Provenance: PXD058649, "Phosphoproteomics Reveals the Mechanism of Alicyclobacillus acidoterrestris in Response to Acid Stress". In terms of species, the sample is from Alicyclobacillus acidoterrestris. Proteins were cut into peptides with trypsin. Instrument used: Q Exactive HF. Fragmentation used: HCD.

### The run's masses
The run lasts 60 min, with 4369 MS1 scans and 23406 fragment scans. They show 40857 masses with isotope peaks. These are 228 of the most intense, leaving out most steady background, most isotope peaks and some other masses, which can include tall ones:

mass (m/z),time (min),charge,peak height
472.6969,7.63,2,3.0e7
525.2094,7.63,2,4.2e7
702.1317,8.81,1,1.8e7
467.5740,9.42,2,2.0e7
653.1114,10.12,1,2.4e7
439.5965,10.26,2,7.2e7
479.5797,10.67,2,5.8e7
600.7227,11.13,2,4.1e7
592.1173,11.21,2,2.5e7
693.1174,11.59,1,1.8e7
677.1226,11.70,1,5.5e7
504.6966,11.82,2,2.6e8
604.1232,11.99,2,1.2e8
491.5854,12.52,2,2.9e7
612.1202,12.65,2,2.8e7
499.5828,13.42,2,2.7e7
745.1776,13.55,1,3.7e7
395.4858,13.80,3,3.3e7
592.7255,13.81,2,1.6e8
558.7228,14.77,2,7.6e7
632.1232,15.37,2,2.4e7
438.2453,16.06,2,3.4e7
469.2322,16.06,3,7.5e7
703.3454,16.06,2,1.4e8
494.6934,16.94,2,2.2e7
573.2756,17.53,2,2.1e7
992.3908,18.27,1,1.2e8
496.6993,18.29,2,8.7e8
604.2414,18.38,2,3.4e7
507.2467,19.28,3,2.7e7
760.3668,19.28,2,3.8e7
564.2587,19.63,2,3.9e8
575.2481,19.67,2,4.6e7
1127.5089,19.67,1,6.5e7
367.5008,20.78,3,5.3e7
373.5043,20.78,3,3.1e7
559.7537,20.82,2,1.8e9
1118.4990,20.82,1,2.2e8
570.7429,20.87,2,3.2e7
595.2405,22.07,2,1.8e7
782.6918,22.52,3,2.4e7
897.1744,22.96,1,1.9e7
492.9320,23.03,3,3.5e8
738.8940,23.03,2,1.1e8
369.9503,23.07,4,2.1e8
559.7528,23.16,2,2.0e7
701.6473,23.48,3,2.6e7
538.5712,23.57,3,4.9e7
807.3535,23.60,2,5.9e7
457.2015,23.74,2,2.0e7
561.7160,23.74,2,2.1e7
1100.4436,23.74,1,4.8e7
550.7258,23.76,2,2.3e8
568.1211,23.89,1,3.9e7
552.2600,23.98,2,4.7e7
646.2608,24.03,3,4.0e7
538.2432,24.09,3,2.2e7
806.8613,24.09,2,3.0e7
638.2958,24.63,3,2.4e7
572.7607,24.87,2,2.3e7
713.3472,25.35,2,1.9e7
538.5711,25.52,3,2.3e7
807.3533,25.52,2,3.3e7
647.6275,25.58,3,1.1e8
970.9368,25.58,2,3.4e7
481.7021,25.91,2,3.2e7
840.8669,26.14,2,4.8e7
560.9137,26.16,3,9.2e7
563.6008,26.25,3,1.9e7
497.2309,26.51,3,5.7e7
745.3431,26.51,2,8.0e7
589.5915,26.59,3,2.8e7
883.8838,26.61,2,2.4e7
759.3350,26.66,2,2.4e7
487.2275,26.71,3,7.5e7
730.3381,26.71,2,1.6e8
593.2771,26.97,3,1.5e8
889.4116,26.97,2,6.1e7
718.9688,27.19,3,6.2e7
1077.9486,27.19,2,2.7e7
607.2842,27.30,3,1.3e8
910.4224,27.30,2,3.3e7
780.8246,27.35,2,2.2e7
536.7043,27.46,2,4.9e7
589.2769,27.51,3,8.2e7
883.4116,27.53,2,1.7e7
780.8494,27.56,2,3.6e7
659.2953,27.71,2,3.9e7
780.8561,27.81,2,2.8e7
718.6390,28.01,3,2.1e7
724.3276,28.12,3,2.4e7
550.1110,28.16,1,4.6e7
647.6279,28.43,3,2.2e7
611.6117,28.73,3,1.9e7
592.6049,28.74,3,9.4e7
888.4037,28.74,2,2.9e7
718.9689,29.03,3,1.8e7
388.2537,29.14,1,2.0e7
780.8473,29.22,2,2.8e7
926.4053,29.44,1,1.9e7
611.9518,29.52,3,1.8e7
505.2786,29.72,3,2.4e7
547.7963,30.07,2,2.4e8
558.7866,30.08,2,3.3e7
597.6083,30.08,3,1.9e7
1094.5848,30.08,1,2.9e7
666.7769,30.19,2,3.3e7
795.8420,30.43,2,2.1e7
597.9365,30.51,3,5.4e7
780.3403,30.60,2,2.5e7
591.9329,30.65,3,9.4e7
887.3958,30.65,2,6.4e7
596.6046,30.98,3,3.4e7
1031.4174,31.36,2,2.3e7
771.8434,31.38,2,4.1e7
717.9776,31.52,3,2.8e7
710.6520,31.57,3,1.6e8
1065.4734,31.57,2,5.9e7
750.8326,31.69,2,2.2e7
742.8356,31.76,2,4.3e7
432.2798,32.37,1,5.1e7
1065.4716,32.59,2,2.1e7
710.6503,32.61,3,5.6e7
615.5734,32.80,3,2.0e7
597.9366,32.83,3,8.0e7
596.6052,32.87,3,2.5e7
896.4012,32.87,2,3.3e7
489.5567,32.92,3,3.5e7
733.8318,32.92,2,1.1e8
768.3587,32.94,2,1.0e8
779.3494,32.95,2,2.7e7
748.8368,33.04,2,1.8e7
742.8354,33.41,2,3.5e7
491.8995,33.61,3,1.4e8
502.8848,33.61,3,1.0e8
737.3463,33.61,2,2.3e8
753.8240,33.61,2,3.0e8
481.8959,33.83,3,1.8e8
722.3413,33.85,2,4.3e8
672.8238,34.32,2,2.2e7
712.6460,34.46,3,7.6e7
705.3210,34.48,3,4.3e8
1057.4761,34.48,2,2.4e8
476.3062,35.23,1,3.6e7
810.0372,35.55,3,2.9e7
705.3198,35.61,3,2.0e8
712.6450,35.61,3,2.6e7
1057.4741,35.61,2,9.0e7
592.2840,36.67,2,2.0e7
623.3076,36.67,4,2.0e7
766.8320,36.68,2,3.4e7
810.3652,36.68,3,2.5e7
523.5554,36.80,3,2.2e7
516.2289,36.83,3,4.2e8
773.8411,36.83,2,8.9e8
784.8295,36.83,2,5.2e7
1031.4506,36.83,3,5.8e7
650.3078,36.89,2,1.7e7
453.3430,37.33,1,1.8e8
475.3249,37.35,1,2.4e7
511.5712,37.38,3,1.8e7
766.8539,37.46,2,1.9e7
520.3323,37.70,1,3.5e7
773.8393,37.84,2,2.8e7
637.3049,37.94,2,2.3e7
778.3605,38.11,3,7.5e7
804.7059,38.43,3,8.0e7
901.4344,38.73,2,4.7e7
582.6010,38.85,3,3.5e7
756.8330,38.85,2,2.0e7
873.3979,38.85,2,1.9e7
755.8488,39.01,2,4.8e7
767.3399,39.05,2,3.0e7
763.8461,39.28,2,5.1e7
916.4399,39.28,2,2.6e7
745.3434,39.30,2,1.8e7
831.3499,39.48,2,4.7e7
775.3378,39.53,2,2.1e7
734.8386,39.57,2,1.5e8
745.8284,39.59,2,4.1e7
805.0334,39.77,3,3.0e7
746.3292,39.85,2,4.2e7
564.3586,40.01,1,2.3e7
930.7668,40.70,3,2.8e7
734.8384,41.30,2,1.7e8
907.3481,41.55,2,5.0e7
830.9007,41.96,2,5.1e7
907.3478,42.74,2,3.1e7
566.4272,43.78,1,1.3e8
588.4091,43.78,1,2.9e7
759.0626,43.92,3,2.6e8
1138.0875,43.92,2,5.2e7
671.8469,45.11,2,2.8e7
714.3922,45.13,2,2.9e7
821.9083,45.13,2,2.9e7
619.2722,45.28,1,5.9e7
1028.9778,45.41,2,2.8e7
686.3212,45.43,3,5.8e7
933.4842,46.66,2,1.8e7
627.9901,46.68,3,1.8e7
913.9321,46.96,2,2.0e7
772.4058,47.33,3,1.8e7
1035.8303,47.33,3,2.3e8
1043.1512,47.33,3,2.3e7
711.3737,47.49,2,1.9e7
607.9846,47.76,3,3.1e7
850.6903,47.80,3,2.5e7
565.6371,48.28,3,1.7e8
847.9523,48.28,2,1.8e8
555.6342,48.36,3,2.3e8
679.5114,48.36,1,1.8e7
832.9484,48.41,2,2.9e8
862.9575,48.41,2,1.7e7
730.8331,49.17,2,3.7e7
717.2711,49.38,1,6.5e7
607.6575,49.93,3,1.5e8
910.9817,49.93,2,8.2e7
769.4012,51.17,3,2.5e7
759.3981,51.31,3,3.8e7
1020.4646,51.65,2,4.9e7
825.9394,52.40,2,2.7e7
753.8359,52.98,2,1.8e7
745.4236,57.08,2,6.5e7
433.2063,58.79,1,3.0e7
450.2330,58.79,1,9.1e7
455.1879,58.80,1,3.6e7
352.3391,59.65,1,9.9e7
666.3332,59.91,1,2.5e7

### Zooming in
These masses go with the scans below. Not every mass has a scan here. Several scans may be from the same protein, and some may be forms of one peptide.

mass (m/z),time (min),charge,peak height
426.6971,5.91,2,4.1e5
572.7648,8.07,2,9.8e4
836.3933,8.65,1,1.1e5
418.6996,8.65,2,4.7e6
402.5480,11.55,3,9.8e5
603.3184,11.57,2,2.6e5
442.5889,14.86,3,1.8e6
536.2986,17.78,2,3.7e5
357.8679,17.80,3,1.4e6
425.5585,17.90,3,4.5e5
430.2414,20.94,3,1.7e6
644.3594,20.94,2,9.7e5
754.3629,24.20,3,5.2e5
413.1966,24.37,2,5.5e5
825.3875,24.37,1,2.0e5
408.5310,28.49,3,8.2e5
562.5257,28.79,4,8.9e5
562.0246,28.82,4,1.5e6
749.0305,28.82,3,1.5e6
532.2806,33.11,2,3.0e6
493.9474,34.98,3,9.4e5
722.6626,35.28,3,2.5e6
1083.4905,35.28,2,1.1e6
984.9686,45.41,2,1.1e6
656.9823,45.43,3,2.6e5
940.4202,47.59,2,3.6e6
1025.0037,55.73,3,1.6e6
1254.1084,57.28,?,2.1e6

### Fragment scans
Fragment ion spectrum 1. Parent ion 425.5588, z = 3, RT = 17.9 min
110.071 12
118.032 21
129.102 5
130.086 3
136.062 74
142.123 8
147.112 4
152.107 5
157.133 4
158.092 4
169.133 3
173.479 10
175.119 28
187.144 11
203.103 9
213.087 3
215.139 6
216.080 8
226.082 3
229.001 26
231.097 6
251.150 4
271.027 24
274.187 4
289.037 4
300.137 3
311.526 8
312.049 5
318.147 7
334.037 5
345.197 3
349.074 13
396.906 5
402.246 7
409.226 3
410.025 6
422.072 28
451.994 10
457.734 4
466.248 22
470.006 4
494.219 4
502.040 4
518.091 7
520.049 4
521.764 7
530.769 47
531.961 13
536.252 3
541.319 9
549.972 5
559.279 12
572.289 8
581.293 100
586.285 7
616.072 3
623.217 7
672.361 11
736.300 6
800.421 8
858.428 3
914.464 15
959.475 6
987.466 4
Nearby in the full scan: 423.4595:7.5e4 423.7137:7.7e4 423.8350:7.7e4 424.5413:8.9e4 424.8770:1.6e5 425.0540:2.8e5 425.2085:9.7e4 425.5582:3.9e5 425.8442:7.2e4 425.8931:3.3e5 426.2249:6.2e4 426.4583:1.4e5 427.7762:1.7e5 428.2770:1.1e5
Interpreted peaks: y_1-NH3 158.092 | y_1 175.119 | a_2 187.144 | internal TE-CO 203.103 | internal TE-H2O 213.087 | b_2 215.139 | internal TE 231.097 | y_2 274.187 | y_5++ 345.197 | y_3 402.246 | y_6++ 409.226 | y_7-NH3++ 457.734 | y_7++ 466.248 | y_8-H2O++ 521.764 | y_8++ 530.769 | y_4-NH3 541.319 | y_9-H2O++ 572.289 | y_9++ 581.293 | b_5 586.285 | y_5-NH3 672.361 | y_6-NH3 800.421 | y_7-NH3 914.464
Peptide: LTENQMRQVR
ID confidence: confident, 99%
Also possible: none found

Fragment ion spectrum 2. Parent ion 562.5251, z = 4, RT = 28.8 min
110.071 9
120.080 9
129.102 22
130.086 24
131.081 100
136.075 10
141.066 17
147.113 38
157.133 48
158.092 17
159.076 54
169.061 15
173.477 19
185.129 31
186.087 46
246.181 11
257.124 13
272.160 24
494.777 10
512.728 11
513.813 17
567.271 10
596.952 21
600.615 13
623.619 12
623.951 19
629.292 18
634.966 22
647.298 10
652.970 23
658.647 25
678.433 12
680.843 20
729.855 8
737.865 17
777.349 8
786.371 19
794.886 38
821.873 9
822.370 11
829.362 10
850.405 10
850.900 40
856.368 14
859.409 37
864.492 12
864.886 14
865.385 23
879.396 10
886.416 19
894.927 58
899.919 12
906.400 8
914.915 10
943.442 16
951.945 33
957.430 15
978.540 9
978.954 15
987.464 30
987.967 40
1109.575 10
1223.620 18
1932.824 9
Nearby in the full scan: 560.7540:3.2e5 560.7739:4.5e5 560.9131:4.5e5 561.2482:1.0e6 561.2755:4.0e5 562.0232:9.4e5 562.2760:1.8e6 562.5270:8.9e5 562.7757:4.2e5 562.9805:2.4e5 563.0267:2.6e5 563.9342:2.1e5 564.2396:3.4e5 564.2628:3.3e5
Interpreted peaks: immonium H 110.071 | y_1-H2O 129.102 | y_1-NH3 130.086 | a_2 131.081 | immonium Y 136.075 | b_2-H2O 141.066 | y_1 147.113 | internal AI-CO 157.133 | internal AN-CO 158.092 | b_2 159.076 | internal AI 185.129 | internal AN 186.087 | y_2 246.181 | internal ANA 257.124 | b_3 272.160 | y_15+++ 596.952 | y_16+++ 634.966 | y_17+++ 658.647 | y_5 678.433 | y_11++ 680.843 | y_12++ 737.865 | y_13-NH3++ 786.371 | y_13++ 794.886 | y_14-H2O++ 850.405 | y_14-NH3++ 850.900 | y_14++ 859.409 | y_7 864.492 | y_15-NH3++ 886.416 | y_15++ 894.927 | y_16-NH3++ 943.442 | y_16++ 951.945 | y_8 978.540 | y_17-NH3++ 978.954 | y_17++ 987.464 | y_17++ iso1 987.967 | y_9 1109.575 | y_10 1223.620
Peptide: SAIANAENNHNMNADRLYVK as its M+2 isotope
ID confidence: confident, 99%
Also possible: none found

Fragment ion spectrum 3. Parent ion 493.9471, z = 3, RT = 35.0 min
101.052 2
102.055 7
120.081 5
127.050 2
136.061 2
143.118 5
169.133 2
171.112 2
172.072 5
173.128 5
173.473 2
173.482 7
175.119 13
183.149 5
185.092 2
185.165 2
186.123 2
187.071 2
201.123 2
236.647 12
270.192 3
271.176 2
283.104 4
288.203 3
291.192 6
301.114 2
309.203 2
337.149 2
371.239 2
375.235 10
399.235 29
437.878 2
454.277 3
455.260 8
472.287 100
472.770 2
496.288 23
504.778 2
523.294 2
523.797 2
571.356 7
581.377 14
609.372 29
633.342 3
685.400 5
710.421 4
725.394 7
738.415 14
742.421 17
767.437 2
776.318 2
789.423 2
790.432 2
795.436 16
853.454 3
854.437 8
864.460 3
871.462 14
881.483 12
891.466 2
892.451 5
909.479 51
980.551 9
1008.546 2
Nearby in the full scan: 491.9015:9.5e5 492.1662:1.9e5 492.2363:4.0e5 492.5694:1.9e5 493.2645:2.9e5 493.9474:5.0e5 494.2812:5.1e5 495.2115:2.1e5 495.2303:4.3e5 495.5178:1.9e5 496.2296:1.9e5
Interpreted peaks: immonium E 102.055 | internal GN 172.072 | internal SL-CO 173.128 | y_1 175.119 | internal PS 185.092 | internal EG 187.071 | internal SL 201.123 | y_4++ 236.647 | b_2 270.192 | y_2-NH3 271.176 | internal EGN-H2O 283.104 | y_2 288.203 | internal EGN 301.114 | a_3 371.239 | y_3 375.235 | b_3 399.235 | y_4-H2O 454.277 | y_4-NH3 455.260 | y_4 472.287 | b_4 496.288 | b_9++ 504.778 | y_5 571.356 | a_5 581.377 | b_5 609.372 | y_6 685.400 | a_6 710.421 | y_7-NH3 725.394 | b_6 738.415 | y_7 742.421 | a_7 767.437 | b_7 795.436 | y_8-H2O 853.454 | y_8-NH3 854.437 | y_8 871.462 | a_8 881.483 | b_8-H2O 891.466 | b_8-NH3 892.451 | b_8 909.479 | a_9 980.551 | b_9 1008.546
Peptide: RLEPIEGNVPSLR
ID confidence: confident, 99%
Also possible: none found

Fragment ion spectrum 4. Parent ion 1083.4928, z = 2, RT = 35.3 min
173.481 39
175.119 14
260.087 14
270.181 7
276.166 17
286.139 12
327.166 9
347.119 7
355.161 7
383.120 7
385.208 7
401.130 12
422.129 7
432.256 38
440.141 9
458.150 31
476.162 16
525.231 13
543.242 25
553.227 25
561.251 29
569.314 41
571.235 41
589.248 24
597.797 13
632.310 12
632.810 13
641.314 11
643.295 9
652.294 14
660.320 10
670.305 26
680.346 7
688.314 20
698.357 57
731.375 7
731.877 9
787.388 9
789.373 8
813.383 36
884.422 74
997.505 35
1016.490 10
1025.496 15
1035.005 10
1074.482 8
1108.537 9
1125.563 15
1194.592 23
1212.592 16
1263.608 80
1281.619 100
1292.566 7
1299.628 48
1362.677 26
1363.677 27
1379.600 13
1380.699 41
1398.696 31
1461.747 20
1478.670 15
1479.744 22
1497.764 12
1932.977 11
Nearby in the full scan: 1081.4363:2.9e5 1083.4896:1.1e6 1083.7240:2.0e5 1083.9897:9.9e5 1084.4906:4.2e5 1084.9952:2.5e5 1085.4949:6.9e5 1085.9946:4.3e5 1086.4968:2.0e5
Interpreted peaks: y_1 175.119 | internal SDG 260.087 | internal GIV 270.181 | y_2 276.166 | internal DGI 286.139 | internal SSDG 347.119 | internal DGIV 385.208 | b_4-H2O 401.130 | y_4 432.256 | b_5-H2O 458.150 | b_5 476.162 | a_6 561.251 | y_5 569.314 | b_6-H2O 571.235 | b_6 589.248 | y_11-H3PO4++ 597.797 | y_12-H3PO4++ 641.314 | a_7 660.320 | b_7-H2O 670.305 | y_6-H2O 680.346 | b_7 688.314 | y_6 698.357 | b_8 787.388 | y_14++ 789.373 | y_7 813.383 | y_8 884.422 | y_9 997.505 | precursor-H2O++ 1074.482 | y_10-NH3 1108.537 | y_10 1125.563 | y_11-H3PO4 1194.592 | y_12-H3PO4 1281.619 | y_11 1292.566 | y_12 1379.600 | y_13-H3PO4 1380.699 | y_13 1478.670 | y_14-H3PO4 1479.744
Peptide: ESSDGIVVSS(ph)QIADEHGVTR
ID confidence: confident, 98%
Also possible: none found

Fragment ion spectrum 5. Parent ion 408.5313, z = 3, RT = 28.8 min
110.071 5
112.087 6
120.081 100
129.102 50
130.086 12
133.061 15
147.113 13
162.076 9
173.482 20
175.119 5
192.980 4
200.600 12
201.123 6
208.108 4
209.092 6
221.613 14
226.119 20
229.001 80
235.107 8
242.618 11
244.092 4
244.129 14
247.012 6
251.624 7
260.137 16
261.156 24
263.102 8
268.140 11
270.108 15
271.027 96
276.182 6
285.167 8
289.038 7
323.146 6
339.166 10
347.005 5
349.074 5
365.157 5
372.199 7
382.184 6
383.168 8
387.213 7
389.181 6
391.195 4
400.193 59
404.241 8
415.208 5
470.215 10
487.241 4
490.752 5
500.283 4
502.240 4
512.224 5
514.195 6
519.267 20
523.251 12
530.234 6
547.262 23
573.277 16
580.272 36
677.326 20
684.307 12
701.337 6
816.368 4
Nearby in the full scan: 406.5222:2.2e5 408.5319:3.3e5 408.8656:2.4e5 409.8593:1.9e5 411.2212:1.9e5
Interpreted peaks: immonium R-NH3 112.087 | immonium F 120.081 | y_1-H2O 129.102 | y_1-NH3 130.086 | y_1 147.113 | b_3++ 200.600 | internal DF-CO 235.107 | b_2 244.092 | y_2-NH3 244.129 | y_2 261.156 | internal DF 263.102 | internal PGD 270.108 | internal QR 285.167 | y_6++ 339.166 | a_3 372.199 | b_3-H2O 382.184 | b_3-NH3 383.168 | y_3-NH3 391.195 | b_3 400.193 | y_8++ 490.752 | a_4 519.267 | y_4 523.251 | b_4-NH3 530.234 | b_4 547.262 | y_5 580.272 | y_6 677.326 | b_6-NH3 684.307 | b_6 701.337 | b_7 816.368
Peptide: DQRFPGDFNK
ID confidence: confident, 99%
Also possible: none found

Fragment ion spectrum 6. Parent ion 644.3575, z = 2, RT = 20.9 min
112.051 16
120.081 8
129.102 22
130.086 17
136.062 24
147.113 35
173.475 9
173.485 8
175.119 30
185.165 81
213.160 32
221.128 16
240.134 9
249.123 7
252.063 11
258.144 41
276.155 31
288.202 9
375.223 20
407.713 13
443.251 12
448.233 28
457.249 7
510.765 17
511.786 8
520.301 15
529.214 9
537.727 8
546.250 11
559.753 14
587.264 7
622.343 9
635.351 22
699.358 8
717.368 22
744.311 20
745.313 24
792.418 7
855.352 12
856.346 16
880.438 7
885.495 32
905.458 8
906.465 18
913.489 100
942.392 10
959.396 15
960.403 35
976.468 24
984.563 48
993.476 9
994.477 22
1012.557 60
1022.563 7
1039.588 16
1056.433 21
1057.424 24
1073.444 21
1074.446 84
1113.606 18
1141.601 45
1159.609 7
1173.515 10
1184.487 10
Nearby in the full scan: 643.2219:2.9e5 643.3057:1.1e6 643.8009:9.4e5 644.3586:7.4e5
Interpreted peaks: immonium F 120.081 | y_1-H2O 129.102 | y_1-NH3 130.086 | y_1 147.113 | a_2 221.128 | b_2 249.123 | y_2-H2O 258.144 | y_2 276.155 | y_3 375.223 | b_8++ 407.713 | b_9++ 457.249 | y_10-NH3++ 511.786 | y_10++ 520.301 | precursor-H2O++ 635.351 | b_7-H2O 699.358 | b_7 717.368 | a_9 885.495 | b_9 913.489 | a_10 984.563 | b_10 1012.557 | y_10-NH3 1022.563 | y_10 1039.588 | a_11 1113.606 | b_11 1141.601
Peptide: FTPRAGSPVVEK
ID confidence: confident, 99%
Also possible: none found

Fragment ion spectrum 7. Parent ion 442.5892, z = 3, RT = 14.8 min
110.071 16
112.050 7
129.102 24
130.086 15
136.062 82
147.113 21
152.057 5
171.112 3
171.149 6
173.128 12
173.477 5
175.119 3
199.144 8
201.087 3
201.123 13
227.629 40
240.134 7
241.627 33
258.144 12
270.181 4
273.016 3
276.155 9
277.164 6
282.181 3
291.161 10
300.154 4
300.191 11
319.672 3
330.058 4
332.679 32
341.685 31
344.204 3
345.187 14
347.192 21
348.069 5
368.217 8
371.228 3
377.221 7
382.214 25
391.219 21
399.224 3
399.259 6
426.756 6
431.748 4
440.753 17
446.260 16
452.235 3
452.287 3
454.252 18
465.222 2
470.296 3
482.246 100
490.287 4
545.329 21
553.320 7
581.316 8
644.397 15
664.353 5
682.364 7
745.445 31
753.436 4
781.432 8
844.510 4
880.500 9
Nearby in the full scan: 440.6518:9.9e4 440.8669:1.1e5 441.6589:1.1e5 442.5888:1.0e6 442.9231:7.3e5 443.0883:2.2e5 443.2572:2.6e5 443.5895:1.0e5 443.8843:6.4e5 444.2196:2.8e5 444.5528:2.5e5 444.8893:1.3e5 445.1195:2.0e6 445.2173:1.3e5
Interpreted peaks: immonium H 110.071 | y_1-H2O 129.102 | y_1-NH3 130.086 | y_1 147.113 | internal VA 171.112 | internal VV-CO 171.149 | internal VT-CO 173.128 | internal VV 199.144 | internal AE 201.087 | internal VT 201.123 | b_4++ 241.627 | y_2-H2O 258.144 | internal VVA 270.181 | y_2 276.155 | internal VTV-H2O 282.181 | b_5++ 291.161 | internal VAE 300.154 | internal VTV 300.191 | b_6-H2O++ 332.679 | b_6++ 341.685 | b_3 345.187 | y_3 347.192 | b_7-H2O++ 382.214 | b_7++ 391.219 | internal VVAE 399.224 | internal VTVV 399.259 | b_8-H2O++ 431.748 | b_8++ 440.753 | y_4 446.260 | a_4 454.252 | b_4-NH3 465.222 | b_4 482.246 | b_9++ 490.287 | y_5 545.329 | a_5 553.320 | b_5 581.316 | y_6 644.397 | b_6-H2O 664.353 | b_6 682.364 | y_7 745.445 | a_7 753.436 | b_7 781.432 | y_8 844.510 | b_8 880.500
Peptide: RTSHVTVVVAEK
ID confidence: confident, 99%
Also possible: none found

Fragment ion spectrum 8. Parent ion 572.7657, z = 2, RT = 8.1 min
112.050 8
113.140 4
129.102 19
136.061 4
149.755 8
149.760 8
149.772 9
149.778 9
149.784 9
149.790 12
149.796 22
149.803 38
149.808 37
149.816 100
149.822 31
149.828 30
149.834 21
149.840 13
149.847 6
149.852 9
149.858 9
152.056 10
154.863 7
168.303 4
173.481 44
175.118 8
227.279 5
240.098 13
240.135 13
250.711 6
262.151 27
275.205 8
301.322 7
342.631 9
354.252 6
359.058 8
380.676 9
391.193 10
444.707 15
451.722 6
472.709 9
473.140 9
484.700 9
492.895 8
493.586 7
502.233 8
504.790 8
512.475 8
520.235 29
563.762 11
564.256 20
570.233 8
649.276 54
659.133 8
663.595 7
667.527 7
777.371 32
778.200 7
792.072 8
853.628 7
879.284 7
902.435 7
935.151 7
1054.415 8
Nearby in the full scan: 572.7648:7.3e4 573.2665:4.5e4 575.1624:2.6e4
Interpreted peaks: y_1 175.118 | b_2 240.098 | y_2 262.151 | y_6-NH3++ 380.676 | y_3 391.193 | y_7-NH3++ 444.707 | y_4 520.235 | precursor-H2O++ 563.762 | precursor-NH3++ 564.256 | y_5 649.276 | y_6 777.371
Peptide: (pyro)-QQQKEEESR
ID confidence: confident, 99%
Also possible: none found

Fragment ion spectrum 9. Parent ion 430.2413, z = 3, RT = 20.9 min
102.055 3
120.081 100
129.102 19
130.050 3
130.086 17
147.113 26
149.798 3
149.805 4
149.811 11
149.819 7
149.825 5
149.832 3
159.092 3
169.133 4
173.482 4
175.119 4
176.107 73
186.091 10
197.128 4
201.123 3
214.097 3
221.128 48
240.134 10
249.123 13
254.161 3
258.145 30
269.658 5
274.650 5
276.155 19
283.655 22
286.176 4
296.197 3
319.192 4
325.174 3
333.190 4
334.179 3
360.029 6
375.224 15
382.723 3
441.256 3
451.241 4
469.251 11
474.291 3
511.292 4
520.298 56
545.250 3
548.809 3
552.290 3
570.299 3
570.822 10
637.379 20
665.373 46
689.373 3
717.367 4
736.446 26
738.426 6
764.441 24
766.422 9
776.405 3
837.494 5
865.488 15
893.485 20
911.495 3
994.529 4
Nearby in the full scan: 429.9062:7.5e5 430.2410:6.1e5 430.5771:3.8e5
Interpreted peaks: immonium E 102.055 | immonium F 120.081 | y_1-H2O 129.102 | y_1-NH3 130.086 | y_1 147.113 | internal PV-CO 169.133 | internal PV 197.128 | a_2 221.128 | b_2 249.123 | internal PR 254.161 | y_2-H2O 258.145 | y_2 276.155 | y_5++ 286.176 | internal PVV 296.197 | y_3 375.224 | internal PRAGS 469.251 | y_4 474.291 | y_10-H2O++ 511.292 | y_10++ 520.298 | y_11++ 570.822 | a_7 689.373 | b_7 717.367
Peptide: FTPRAGSPVVEK as its M+1 isotope
ID confidence: confident, 99%
Also possible: none found

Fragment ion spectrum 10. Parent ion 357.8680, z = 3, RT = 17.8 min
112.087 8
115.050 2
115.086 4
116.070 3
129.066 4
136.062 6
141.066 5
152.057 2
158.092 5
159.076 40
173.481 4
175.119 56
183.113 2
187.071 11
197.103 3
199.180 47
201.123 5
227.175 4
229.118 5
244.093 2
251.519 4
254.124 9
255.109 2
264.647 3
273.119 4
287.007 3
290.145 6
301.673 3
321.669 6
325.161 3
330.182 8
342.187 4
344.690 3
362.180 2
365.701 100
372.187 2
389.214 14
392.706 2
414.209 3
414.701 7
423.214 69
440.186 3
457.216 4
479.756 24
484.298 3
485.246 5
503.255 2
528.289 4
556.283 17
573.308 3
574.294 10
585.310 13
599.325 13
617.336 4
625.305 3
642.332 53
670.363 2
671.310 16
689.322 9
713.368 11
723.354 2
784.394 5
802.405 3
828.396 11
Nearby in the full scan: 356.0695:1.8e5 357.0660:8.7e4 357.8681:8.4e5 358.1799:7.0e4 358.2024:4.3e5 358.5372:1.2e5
Interpreted peaks: immonium R-NH3 112.087 | internal GG 115.050 | internal AG 129.066 | y_1-NH3 158.092 | internal DA-CO 159.076 | y_1 175.119 | internal DA 187.071 | a_2 199.180 | internal ID-CO 201.123 | b_2 227.175 | internal ID 229.118 | internal DAG 244.093 | y_4-NH3++ 264.647 | y_2-NH3 273.119 | y_2 290.145 | y_5++ 301.673 | y_6-NH3++ 321.669 | y_6++ 330.182 | internal AGGR 342.187 | y_7++ 365.701 | y_3-NH3 372.187 | y_3 389.214 | y_8-H2O++ 414.209 | y_8-NH3++ 414.701 | y_8++ 423.214 | y_9++ 479.756 | y_4-NH3 528.289 | y_5-NH3 585.310 | y_6-NH3 642.332 | y_7-NH3 713.368 | y_8-NH3 828.396
Peptide: LIDAGGRVDR
ID confidence: confident, 99%
Also possible: none found

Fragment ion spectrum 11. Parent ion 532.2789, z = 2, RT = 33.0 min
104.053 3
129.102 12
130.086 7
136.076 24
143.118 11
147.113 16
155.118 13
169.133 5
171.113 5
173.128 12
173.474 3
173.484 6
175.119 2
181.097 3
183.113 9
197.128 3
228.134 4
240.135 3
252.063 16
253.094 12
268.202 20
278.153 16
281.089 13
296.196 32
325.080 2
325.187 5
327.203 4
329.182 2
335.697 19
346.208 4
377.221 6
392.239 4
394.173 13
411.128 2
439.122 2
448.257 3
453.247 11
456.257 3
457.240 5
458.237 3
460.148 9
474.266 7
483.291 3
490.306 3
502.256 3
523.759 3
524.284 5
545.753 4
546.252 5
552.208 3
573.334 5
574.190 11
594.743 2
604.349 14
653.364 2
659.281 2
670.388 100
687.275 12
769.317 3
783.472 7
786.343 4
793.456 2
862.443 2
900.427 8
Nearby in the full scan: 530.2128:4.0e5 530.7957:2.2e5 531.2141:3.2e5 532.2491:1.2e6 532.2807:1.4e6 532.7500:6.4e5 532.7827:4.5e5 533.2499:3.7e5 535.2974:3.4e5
Interpreted peaks: y_1-H2O 129.102 | y_1-NH3 130.086 | y_1 147.113 | internal PV-CO 169.133 | b_2-H3PO4 183.113 | internal PV 197.128 | internal VQ 228.134 | a_2 253.094 | b_2 281.089 | b_3-H3PO4 296.196 | internal PVQ 325.187 | y_3-NH3 329.182 | y_6++ 335.697 | y_3 346.208 | y_7++ 392.239 | b_3 394.173 | internal PVQQ 453.247 | y_4-H2O 456.257 | y_4-NH3 457.240 | y_4 474.266 | precursor-H3PO4++ 483.291 | internal PVQQA 524.284 | y_5 573.334 | y_6-NH3 653.364 | y_6 670.388 | y_7 783.472 | b_8-NH3 900.427
Peptide: S(ph)LLPVQQAK
ID confidence: confident, 99%
Also possible: none found

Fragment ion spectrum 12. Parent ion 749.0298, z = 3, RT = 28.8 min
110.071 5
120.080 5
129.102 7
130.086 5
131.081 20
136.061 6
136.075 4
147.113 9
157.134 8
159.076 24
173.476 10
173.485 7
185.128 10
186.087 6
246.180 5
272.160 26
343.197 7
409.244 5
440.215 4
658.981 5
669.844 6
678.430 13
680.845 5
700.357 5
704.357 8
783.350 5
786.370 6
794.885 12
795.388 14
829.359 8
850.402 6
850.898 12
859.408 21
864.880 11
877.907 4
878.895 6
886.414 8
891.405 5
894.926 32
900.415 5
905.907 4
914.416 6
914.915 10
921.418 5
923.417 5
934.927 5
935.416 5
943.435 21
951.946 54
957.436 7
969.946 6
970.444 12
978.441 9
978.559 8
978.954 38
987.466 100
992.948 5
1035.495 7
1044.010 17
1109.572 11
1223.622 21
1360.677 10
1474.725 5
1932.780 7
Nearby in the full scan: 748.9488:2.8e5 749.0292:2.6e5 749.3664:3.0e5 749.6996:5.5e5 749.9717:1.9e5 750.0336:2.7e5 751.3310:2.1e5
Interpreted peaks: immonium H 110.071 | y_1-H2O 129.102 | y_1-NH3 130.086 | a_2 131.081 | immonium Y 136.075 | y_1 147.113 | internal AI-CO 157.134 | b_2 159.076 | internal AI 185.128 | internal AN 186.087 | y_2 246.180 | b_3 272.160 | b_4 343.197 | y_3 409.244 | b_5-NH3 440.215 | y_5 678.430 | y_11++ 680.845 | y_13-NH3++ 786.370 | y_13++ 794.885 | y_13++ iso1 795.388 | y_14-H2O++ 850.402 | y_14-NH3++ 850.898 | y_14++ 859.408 | y_15-NH3++ 886.414 | y_15++ 894.926 | y_16-NH3++ 943.435 | y_16++ 951.946 | y_17-NH3++ 978.954 | y_17++ 987.466 | y_18-NH3++ 1035.495 | y_18++ 1044.010 | y_9 1109.572 | y_10 1223.622 | y_11 1360.677 | y_12 1474.725
Peptide: SAIANAENNHNMNADRLYVK
ID confidence: confident, 99%
Also possible: none found

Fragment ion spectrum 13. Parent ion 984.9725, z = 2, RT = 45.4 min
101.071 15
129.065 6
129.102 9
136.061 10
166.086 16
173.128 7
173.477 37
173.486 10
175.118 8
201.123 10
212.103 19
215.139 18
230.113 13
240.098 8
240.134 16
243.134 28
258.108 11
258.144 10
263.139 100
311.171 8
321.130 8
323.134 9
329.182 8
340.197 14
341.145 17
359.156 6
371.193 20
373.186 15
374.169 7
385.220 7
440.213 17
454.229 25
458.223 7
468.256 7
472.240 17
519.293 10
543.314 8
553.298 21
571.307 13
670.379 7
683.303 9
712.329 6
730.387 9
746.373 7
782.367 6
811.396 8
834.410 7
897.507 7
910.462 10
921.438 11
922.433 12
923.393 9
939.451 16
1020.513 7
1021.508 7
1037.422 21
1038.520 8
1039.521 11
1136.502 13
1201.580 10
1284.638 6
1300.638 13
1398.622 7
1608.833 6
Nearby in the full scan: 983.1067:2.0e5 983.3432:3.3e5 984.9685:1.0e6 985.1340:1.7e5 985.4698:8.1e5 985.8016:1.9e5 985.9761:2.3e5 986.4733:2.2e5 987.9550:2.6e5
Interpreted peaks: immonium Q 101.071 | y_1 166.086 | internal TV-CO 173.128 | internal TV 201.123 | internal QT-H2O 212.103 | a_2 215.139 | internal QT 230.113 | internal EQ-H2O 240.098 | b_2 243.134 | internal EQ 258.108 | y_2 263.139 | internal QTV-H2O 311.171 | internal QTV 329.182 | internal EQT-H2O 341.145 | internal EQT 359.156 | b_3 371.193 | y_3-H2O 373.186 | y_3-NH3 374.169 | internal QKQ 385.220 | b_4-H2O 454.229 | internal EQTV 458.223 | b_4 472.240 | y_4 519.293 | a_5 543.314 | b_5-H2O 553.298 | b_5 571.307 | b_6 670.379 | y_6-H3PO4 730.387 | b_8 897.507 | y_10-H3PO4 1201.580 | y_11 1398.622 | b_14-H3PO4 1608.833
Peptide: IEQTVVNLDET(ph)QKQPF
ID confidence: confident, 99%
Also possible: none found

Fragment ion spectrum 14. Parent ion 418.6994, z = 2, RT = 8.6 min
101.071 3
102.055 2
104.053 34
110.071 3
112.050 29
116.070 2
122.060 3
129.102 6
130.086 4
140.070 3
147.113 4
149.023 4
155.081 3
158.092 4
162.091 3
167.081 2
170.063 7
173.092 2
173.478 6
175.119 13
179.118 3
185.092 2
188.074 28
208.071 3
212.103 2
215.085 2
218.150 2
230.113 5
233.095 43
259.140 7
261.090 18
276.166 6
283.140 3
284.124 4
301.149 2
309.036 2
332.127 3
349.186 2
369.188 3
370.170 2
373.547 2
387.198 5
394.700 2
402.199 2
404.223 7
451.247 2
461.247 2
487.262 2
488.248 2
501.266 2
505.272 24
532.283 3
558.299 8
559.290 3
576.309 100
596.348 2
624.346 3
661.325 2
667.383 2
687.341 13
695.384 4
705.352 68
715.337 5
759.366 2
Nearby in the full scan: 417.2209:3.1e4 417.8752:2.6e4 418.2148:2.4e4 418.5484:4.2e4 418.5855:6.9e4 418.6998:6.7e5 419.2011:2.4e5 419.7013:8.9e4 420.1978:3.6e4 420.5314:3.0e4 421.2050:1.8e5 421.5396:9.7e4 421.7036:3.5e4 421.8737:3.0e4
Interpreted peaks: immonium Q 101.071 | immonium E 102.055 | immonium M 104.053 | internal AT-H2O 155.081 | y_1-NH3 158.092 | internal AT 173.092 | y_1 175.119 | internal TQ-H2O 212.103 | internal TQ 230.113 | a_2 233.095 | y_2-NH3 259.140 | b_2 261.090 | y_2 276.166 | internal ATQ-H2O 283.140 | internal ATQ 301.149 | b_3 332.127 | y_3-NH3 387.198 | internal ATQT 402.199 | y_3 404.223 | y_4-H2O 487.262 | y_4-NH3 488.248 | y_4 505.272 | y_5-H2O 558.299 | y_5 576.309 | y_6-H2O 687.341 | y_6 705.352
Peptide: MEATQTR
ID confidence: confident, 99%
Also possible: none found

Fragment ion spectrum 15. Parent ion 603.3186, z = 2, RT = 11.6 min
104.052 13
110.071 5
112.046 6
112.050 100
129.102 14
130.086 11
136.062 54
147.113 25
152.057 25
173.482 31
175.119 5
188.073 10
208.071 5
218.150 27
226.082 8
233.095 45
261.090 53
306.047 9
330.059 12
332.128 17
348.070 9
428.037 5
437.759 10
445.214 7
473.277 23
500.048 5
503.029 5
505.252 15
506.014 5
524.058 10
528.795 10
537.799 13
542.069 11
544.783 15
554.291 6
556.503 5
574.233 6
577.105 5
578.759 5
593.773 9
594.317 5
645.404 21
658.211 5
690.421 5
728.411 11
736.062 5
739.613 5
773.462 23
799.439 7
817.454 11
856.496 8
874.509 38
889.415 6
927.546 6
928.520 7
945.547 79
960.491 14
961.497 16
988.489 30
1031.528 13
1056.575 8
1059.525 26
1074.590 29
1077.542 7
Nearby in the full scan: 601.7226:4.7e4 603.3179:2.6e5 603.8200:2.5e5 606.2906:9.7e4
Compared with scan 14, the neutral mass is about 369.24 Da heavier. Recurring here: scan 14's b_2 and b_3. Moved by the same mass: that scan's y_2 to 645.404 (y_6 here), y_3 to 773.462 (y_7 here), y_4 to 874.509 (y_8 here), y_5 to 945.547 (y_9 here), y_6 to 1074.590 (y_10 here).
Interpreted peaks: immonium M 104.052 | y_1-H2O 129.102 | y_1-NH3 130.086 | y_1 147.113 | y_2 218.150 | a_2 233.095 | b_2 261.090 | b_3 332.128 | y_8++ 437.759 | b_8++ 445.214 | y_9++ 473.277 | y_10-H2O++ 528.795 | y_10++ 537.799 | precursor-H2O++ 594.317 | y_6 645.404 | y_7 773.462 | y_8-H2O 856.496 | y_8 874.509 | b_8 889.415 | y_9-NH3 928.520 | y_9 945.547 | a_9 960.491 | a_9 iso1 961.497 | b_9 988.489 | a_10 1031.528 | y_10-H2O 1056.575 | b_10 1059.525 | y_10 1074.590
Peptide: MEATQTRAVAK
ID confidence: confident, 99%
Also possible: none found

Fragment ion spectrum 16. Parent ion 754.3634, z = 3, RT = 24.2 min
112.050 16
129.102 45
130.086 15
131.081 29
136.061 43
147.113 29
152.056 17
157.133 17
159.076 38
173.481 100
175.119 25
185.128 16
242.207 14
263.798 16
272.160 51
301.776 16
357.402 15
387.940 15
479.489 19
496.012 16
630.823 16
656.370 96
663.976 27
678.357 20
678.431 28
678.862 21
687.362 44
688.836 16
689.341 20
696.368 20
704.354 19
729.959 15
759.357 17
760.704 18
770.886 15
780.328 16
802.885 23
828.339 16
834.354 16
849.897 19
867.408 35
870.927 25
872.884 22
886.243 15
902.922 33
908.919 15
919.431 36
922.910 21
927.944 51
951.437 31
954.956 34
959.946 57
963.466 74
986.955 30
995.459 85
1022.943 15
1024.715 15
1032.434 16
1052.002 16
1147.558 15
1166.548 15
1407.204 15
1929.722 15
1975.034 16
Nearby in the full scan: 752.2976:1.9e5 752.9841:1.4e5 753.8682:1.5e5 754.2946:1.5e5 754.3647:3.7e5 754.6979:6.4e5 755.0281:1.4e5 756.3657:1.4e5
Relative to scan 12, the neutral mass is about 16.00 Da heavier. Recurring here: scan 12's b_2, b_3, y_1 and y_5. Shifted by that mass, divided by the ion's charge: scan 12's y_11++ to 688.836, y_13++ to 802.885, y_14++ to 867.408, y_15++ to 902.922, y_16++ to 959.946.
Interpreted peaks: y_1-H2O 129.102 | y_1-NH3 130.086 | a_2 131.081 | y_1 147.113 | b_2 159.076 | b_3 272.160 | y_17+++ 663.976 | y_5 678.431 | y_11++ 688.836 | y_11++ iso1 689.341 | y_13-CH4SO++ 770.886 | y_13++ 802.885 | y_14++ 867.408 | y_15-CH4SO++ 870.927 | y_15++ 902.922 | y_16-CH4SO++ 927.944 | y_16-NH3++ 951.437 | y_16++ 959.946 | y_17-CH4SO++ 963.466 | y_17-NH3++ 986.955 | y_17++ 995.459 | y_18++ 1052.002
Peptide: SAIANAENNHNM(ox)NADRLYVK
ID confidence: probable, 90%
Also possible: none found

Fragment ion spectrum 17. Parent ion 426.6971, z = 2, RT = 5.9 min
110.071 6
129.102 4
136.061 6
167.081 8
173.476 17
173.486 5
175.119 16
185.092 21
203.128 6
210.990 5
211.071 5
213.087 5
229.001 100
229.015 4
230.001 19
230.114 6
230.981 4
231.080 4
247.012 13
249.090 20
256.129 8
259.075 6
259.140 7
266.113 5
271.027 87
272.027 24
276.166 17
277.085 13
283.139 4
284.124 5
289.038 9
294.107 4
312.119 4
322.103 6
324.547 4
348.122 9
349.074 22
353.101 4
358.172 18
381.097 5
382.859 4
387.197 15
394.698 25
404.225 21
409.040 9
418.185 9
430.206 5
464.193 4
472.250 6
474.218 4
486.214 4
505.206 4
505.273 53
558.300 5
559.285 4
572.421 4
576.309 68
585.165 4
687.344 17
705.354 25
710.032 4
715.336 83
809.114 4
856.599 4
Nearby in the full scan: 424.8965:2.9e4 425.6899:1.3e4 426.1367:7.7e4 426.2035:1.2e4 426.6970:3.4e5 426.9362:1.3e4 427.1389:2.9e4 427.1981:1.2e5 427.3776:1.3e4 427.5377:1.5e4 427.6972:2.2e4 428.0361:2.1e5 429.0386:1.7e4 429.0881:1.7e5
Relative to scan 14, this peptide measures about 16.00 Da heavier. Recurring here: that scan's y_1, y_2, y_3, y_4, y_5 and y_6. Moved by the same mass: scan 14's b_2 to 277.085, b_3 to 348.122.
Interpreted peaks: y_1 175.119 | b_2-CH4SO 213.087 | a_2 249.090 | b_2-H2O 259.075 | y_2-NH3 259.140 | y_2 276.166 | b_2 277.085 | b_3-CH4SO 284.124 | b_3 348.122 | y_3-NH3 387.197 | precursor-CH4SO++ 394.698 | y_3 404.225 | precursor-NH3++ 418.185 | y_4 505.273 | y_5-H2O 558.300 | y_5-NH3 559.285 | y_5 576.309 | y_6-H2O 687.344 | y_6 705.354
Peptide: M(ox)EATQTR
ID confidence: confident, 99%
Also possible: none found

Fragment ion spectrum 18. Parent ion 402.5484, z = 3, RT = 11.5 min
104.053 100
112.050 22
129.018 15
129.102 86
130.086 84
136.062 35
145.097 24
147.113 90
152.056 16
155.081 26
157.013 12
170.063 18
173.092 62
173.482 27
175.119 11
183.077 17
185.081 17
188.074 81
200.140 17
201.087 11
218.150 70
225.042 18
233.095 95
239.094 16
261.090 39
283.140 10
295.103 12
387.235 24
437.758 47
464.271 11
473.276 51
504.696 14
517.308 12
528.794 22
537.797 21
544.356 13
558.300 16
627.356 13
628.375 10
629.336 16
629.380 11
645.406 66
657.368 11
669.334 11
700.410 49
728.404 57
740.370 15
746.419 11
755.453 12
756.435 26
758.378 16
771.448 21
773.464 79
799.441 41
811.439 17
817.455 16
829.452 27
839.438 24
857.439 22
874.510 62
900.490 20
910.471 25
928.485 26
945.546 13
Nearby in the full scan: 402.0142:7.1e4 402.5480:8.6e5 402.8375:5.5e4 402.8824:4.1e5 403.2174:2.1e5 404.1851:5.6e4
The same neutral mass as scan 15, at another charge and at about the same time. Recurring here: scan 15's y_2, y_6, y_7, y_8, y_8++, y_9, y_9++ and y_10++.
Interpreted peaks: immonium M 104.053 | y_1-H2O 129.102 | y_1-NH3 130.086 | internal AT-CO 145.097 | y_1 147.113 | internal AT-H2O 155.081 | internal AT 173.092 | internal EA-H2O 183.077 | y_2-H2O 200.140 | internal EA 201.087 | y_2 218.150 | a_2 233.095 | b_2 261.090 | y_7++ 387.235 | y_8++ 437.758 | y_9-H2O++ 464.271 | y_9++ 473.276 | y_10-H2O++ 528.794 | y_10++ 537.797 | y_5 544.356 | y_6-NH3 628.375 | y_6 645.406 | y_7-H2O 755.453 | y_7-NH3 756.435 | y_7 773.464 | y_8 874.510 | y_9 945.546
Peptide: MEATQTRAVAK
ID confidence: confident, 99%
Also possible: none found

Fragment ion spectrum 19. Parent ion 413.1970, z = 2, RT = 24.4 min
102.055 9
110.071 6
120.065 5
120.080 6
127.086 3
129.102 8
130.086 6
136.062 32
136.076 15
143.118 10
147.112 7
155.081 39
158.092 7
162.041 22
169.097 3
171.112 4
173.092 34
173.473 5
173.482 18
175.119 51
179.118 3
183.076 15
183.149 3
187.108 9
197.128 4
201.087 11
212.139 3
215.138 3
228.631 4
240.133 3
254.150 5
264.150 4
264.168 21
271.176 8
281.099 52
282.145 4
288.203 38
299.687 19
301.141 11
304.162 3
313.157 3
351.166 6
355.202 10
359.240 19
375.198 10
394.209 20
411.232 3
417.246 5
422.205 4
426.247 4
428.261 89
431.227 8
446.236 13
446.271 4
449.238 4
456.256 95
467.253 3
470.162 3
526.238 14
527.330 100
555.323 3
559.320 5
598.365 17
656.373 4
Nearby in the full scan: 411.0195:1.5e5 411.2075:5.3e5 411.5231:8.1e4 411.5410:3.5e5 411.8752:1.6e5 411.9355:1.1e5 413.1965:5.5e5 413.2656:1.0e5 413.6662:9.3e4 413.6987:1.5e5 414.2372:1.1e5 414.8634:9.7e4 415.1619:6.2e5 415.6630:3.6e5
Interpreted peaks: a_1 102.055 | internal AV-CO 143.118 | y_1-NH3 158.092 | internal AV 171.112 | a_2 173.092 | y_1 175.119 | b_2-H2O 183.076 | b_2 201.087 | y_5-H3PO4++ 264.168 | y_2-NH3 271.176 | b_3-H2O 282.145 | y_2 288.203 | y_6-H3PO4++ 299.687 | y_5++ 313.157 | y_3 359.240 | y_4-H3PO4 428.261 | y_4 526.238 | y_5-H3PO4 527.330 | y_6-H3PO4 598.365
Peptide: EAVS(ph)ALR
ID confidence: confident, 98%
Also possible: none found

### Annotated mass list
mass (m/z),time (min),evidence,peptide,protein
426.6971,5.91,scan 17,M(ox)EATQTR,rplV
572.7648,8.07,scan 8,(pyro)-QQQKEEESR,codY
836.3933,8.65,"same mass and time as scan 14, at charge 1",MEATQTR,rplV
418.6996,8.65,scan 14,MEATQTR,rplV
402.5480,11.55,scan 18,MEATQTRAVAK,rplV
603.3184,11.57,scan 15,MEATQTRAVAK,rplV
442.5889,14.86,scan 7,RTSHVTVVVAEK,rplV
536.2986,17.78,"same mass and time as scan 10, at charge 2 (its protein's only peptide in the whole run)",LIDAGGRVDR,rpmE (rests on one peptide)
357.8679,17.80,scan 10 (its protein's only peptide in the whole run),LIDAGGRVDR,rpmE (rests on one peptide)
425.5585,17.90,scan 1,LTENQMRQVR,ABC transporter ATP-binding protein (A0A9E6ZUN4)
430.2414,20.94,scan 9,FTPRAGSPVVEK as its M+1 isotope,rplV
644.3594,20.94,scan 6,FTPRAGSPVVEK,rplV
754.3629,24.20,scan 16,SAIANAENNHNM(ox)NADRLYVK,rplV
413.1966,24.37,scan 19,EAVS(ph)ALR,FadR family transcriptional regulator (T0BMH2)
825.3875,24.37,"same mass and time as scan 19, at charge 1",EAVS(ph)ALR,FadR family transcriptional regulator (T0BMH2)
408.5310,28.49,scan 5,DQRFPGDFNK,codY
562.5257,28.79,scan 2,SAIANAENNHNMNADRLYVK as its M+2 isotope,rplV
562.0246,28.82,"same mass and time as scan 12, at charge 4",SAIANAENNHNMNADRLYVK,rplV
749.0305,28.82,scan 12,SAIANAENNHNMNADRLYVK,rplV
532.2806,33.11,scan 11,S(ph)LLPVQQAK,FadR family transcriptional regulator (T0BMH2)
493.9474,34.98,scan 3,RLEPIEGNVPSLR,ABC transporter ATP-binding protein (A0A9E6ZUN4)
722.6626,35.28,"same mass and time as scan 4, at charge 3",ESSDGIVVSS(ph)QIADEHGVTR,codY
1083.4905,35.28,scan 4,ESSDGIVVSS(ph)QIADEHGVTR,codY
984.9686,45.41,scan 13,IEQTVVNLDET(ph)QKQPF,codY
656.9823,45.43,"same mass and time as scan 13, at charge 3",IEQTVVNLDET(ph)QKQPF,codY
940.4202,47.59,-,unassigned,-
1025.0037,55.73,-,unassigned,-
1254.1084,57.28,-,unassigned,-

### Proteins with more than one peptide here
- Scans 1 and 3: 2 peptides of ABC transporter ATP-binding protein (K1I37_08290, A0A9E6ZUN4). These scans cover residues 84-93 and 272-284 of its 328 residues.
- Scans 2, 6, 7, 9, 12, 14, 15, 16, 17 and 18: 5 peptides of Large ribosomal subunit protein uL22 (rplV, T0D2Q6). These scans cover residues 1-11, 41-52, 56-75 and 102-113 of its 116 residues.
- Scans 4, 5, 8 and 13: 4 peptides of Global transcriptional regulator CodY (codY, T0C4N4). These scans cover residues 68-77, 82-97, 161-169 and 198-217 of its 262 residues.
- Scans 11 and 19: 2 peptides of FadR family transcriptional regulator (K1I37_05200, T0BMH2). These scans cover residues 2-10 and 53-59 of its 236 residues.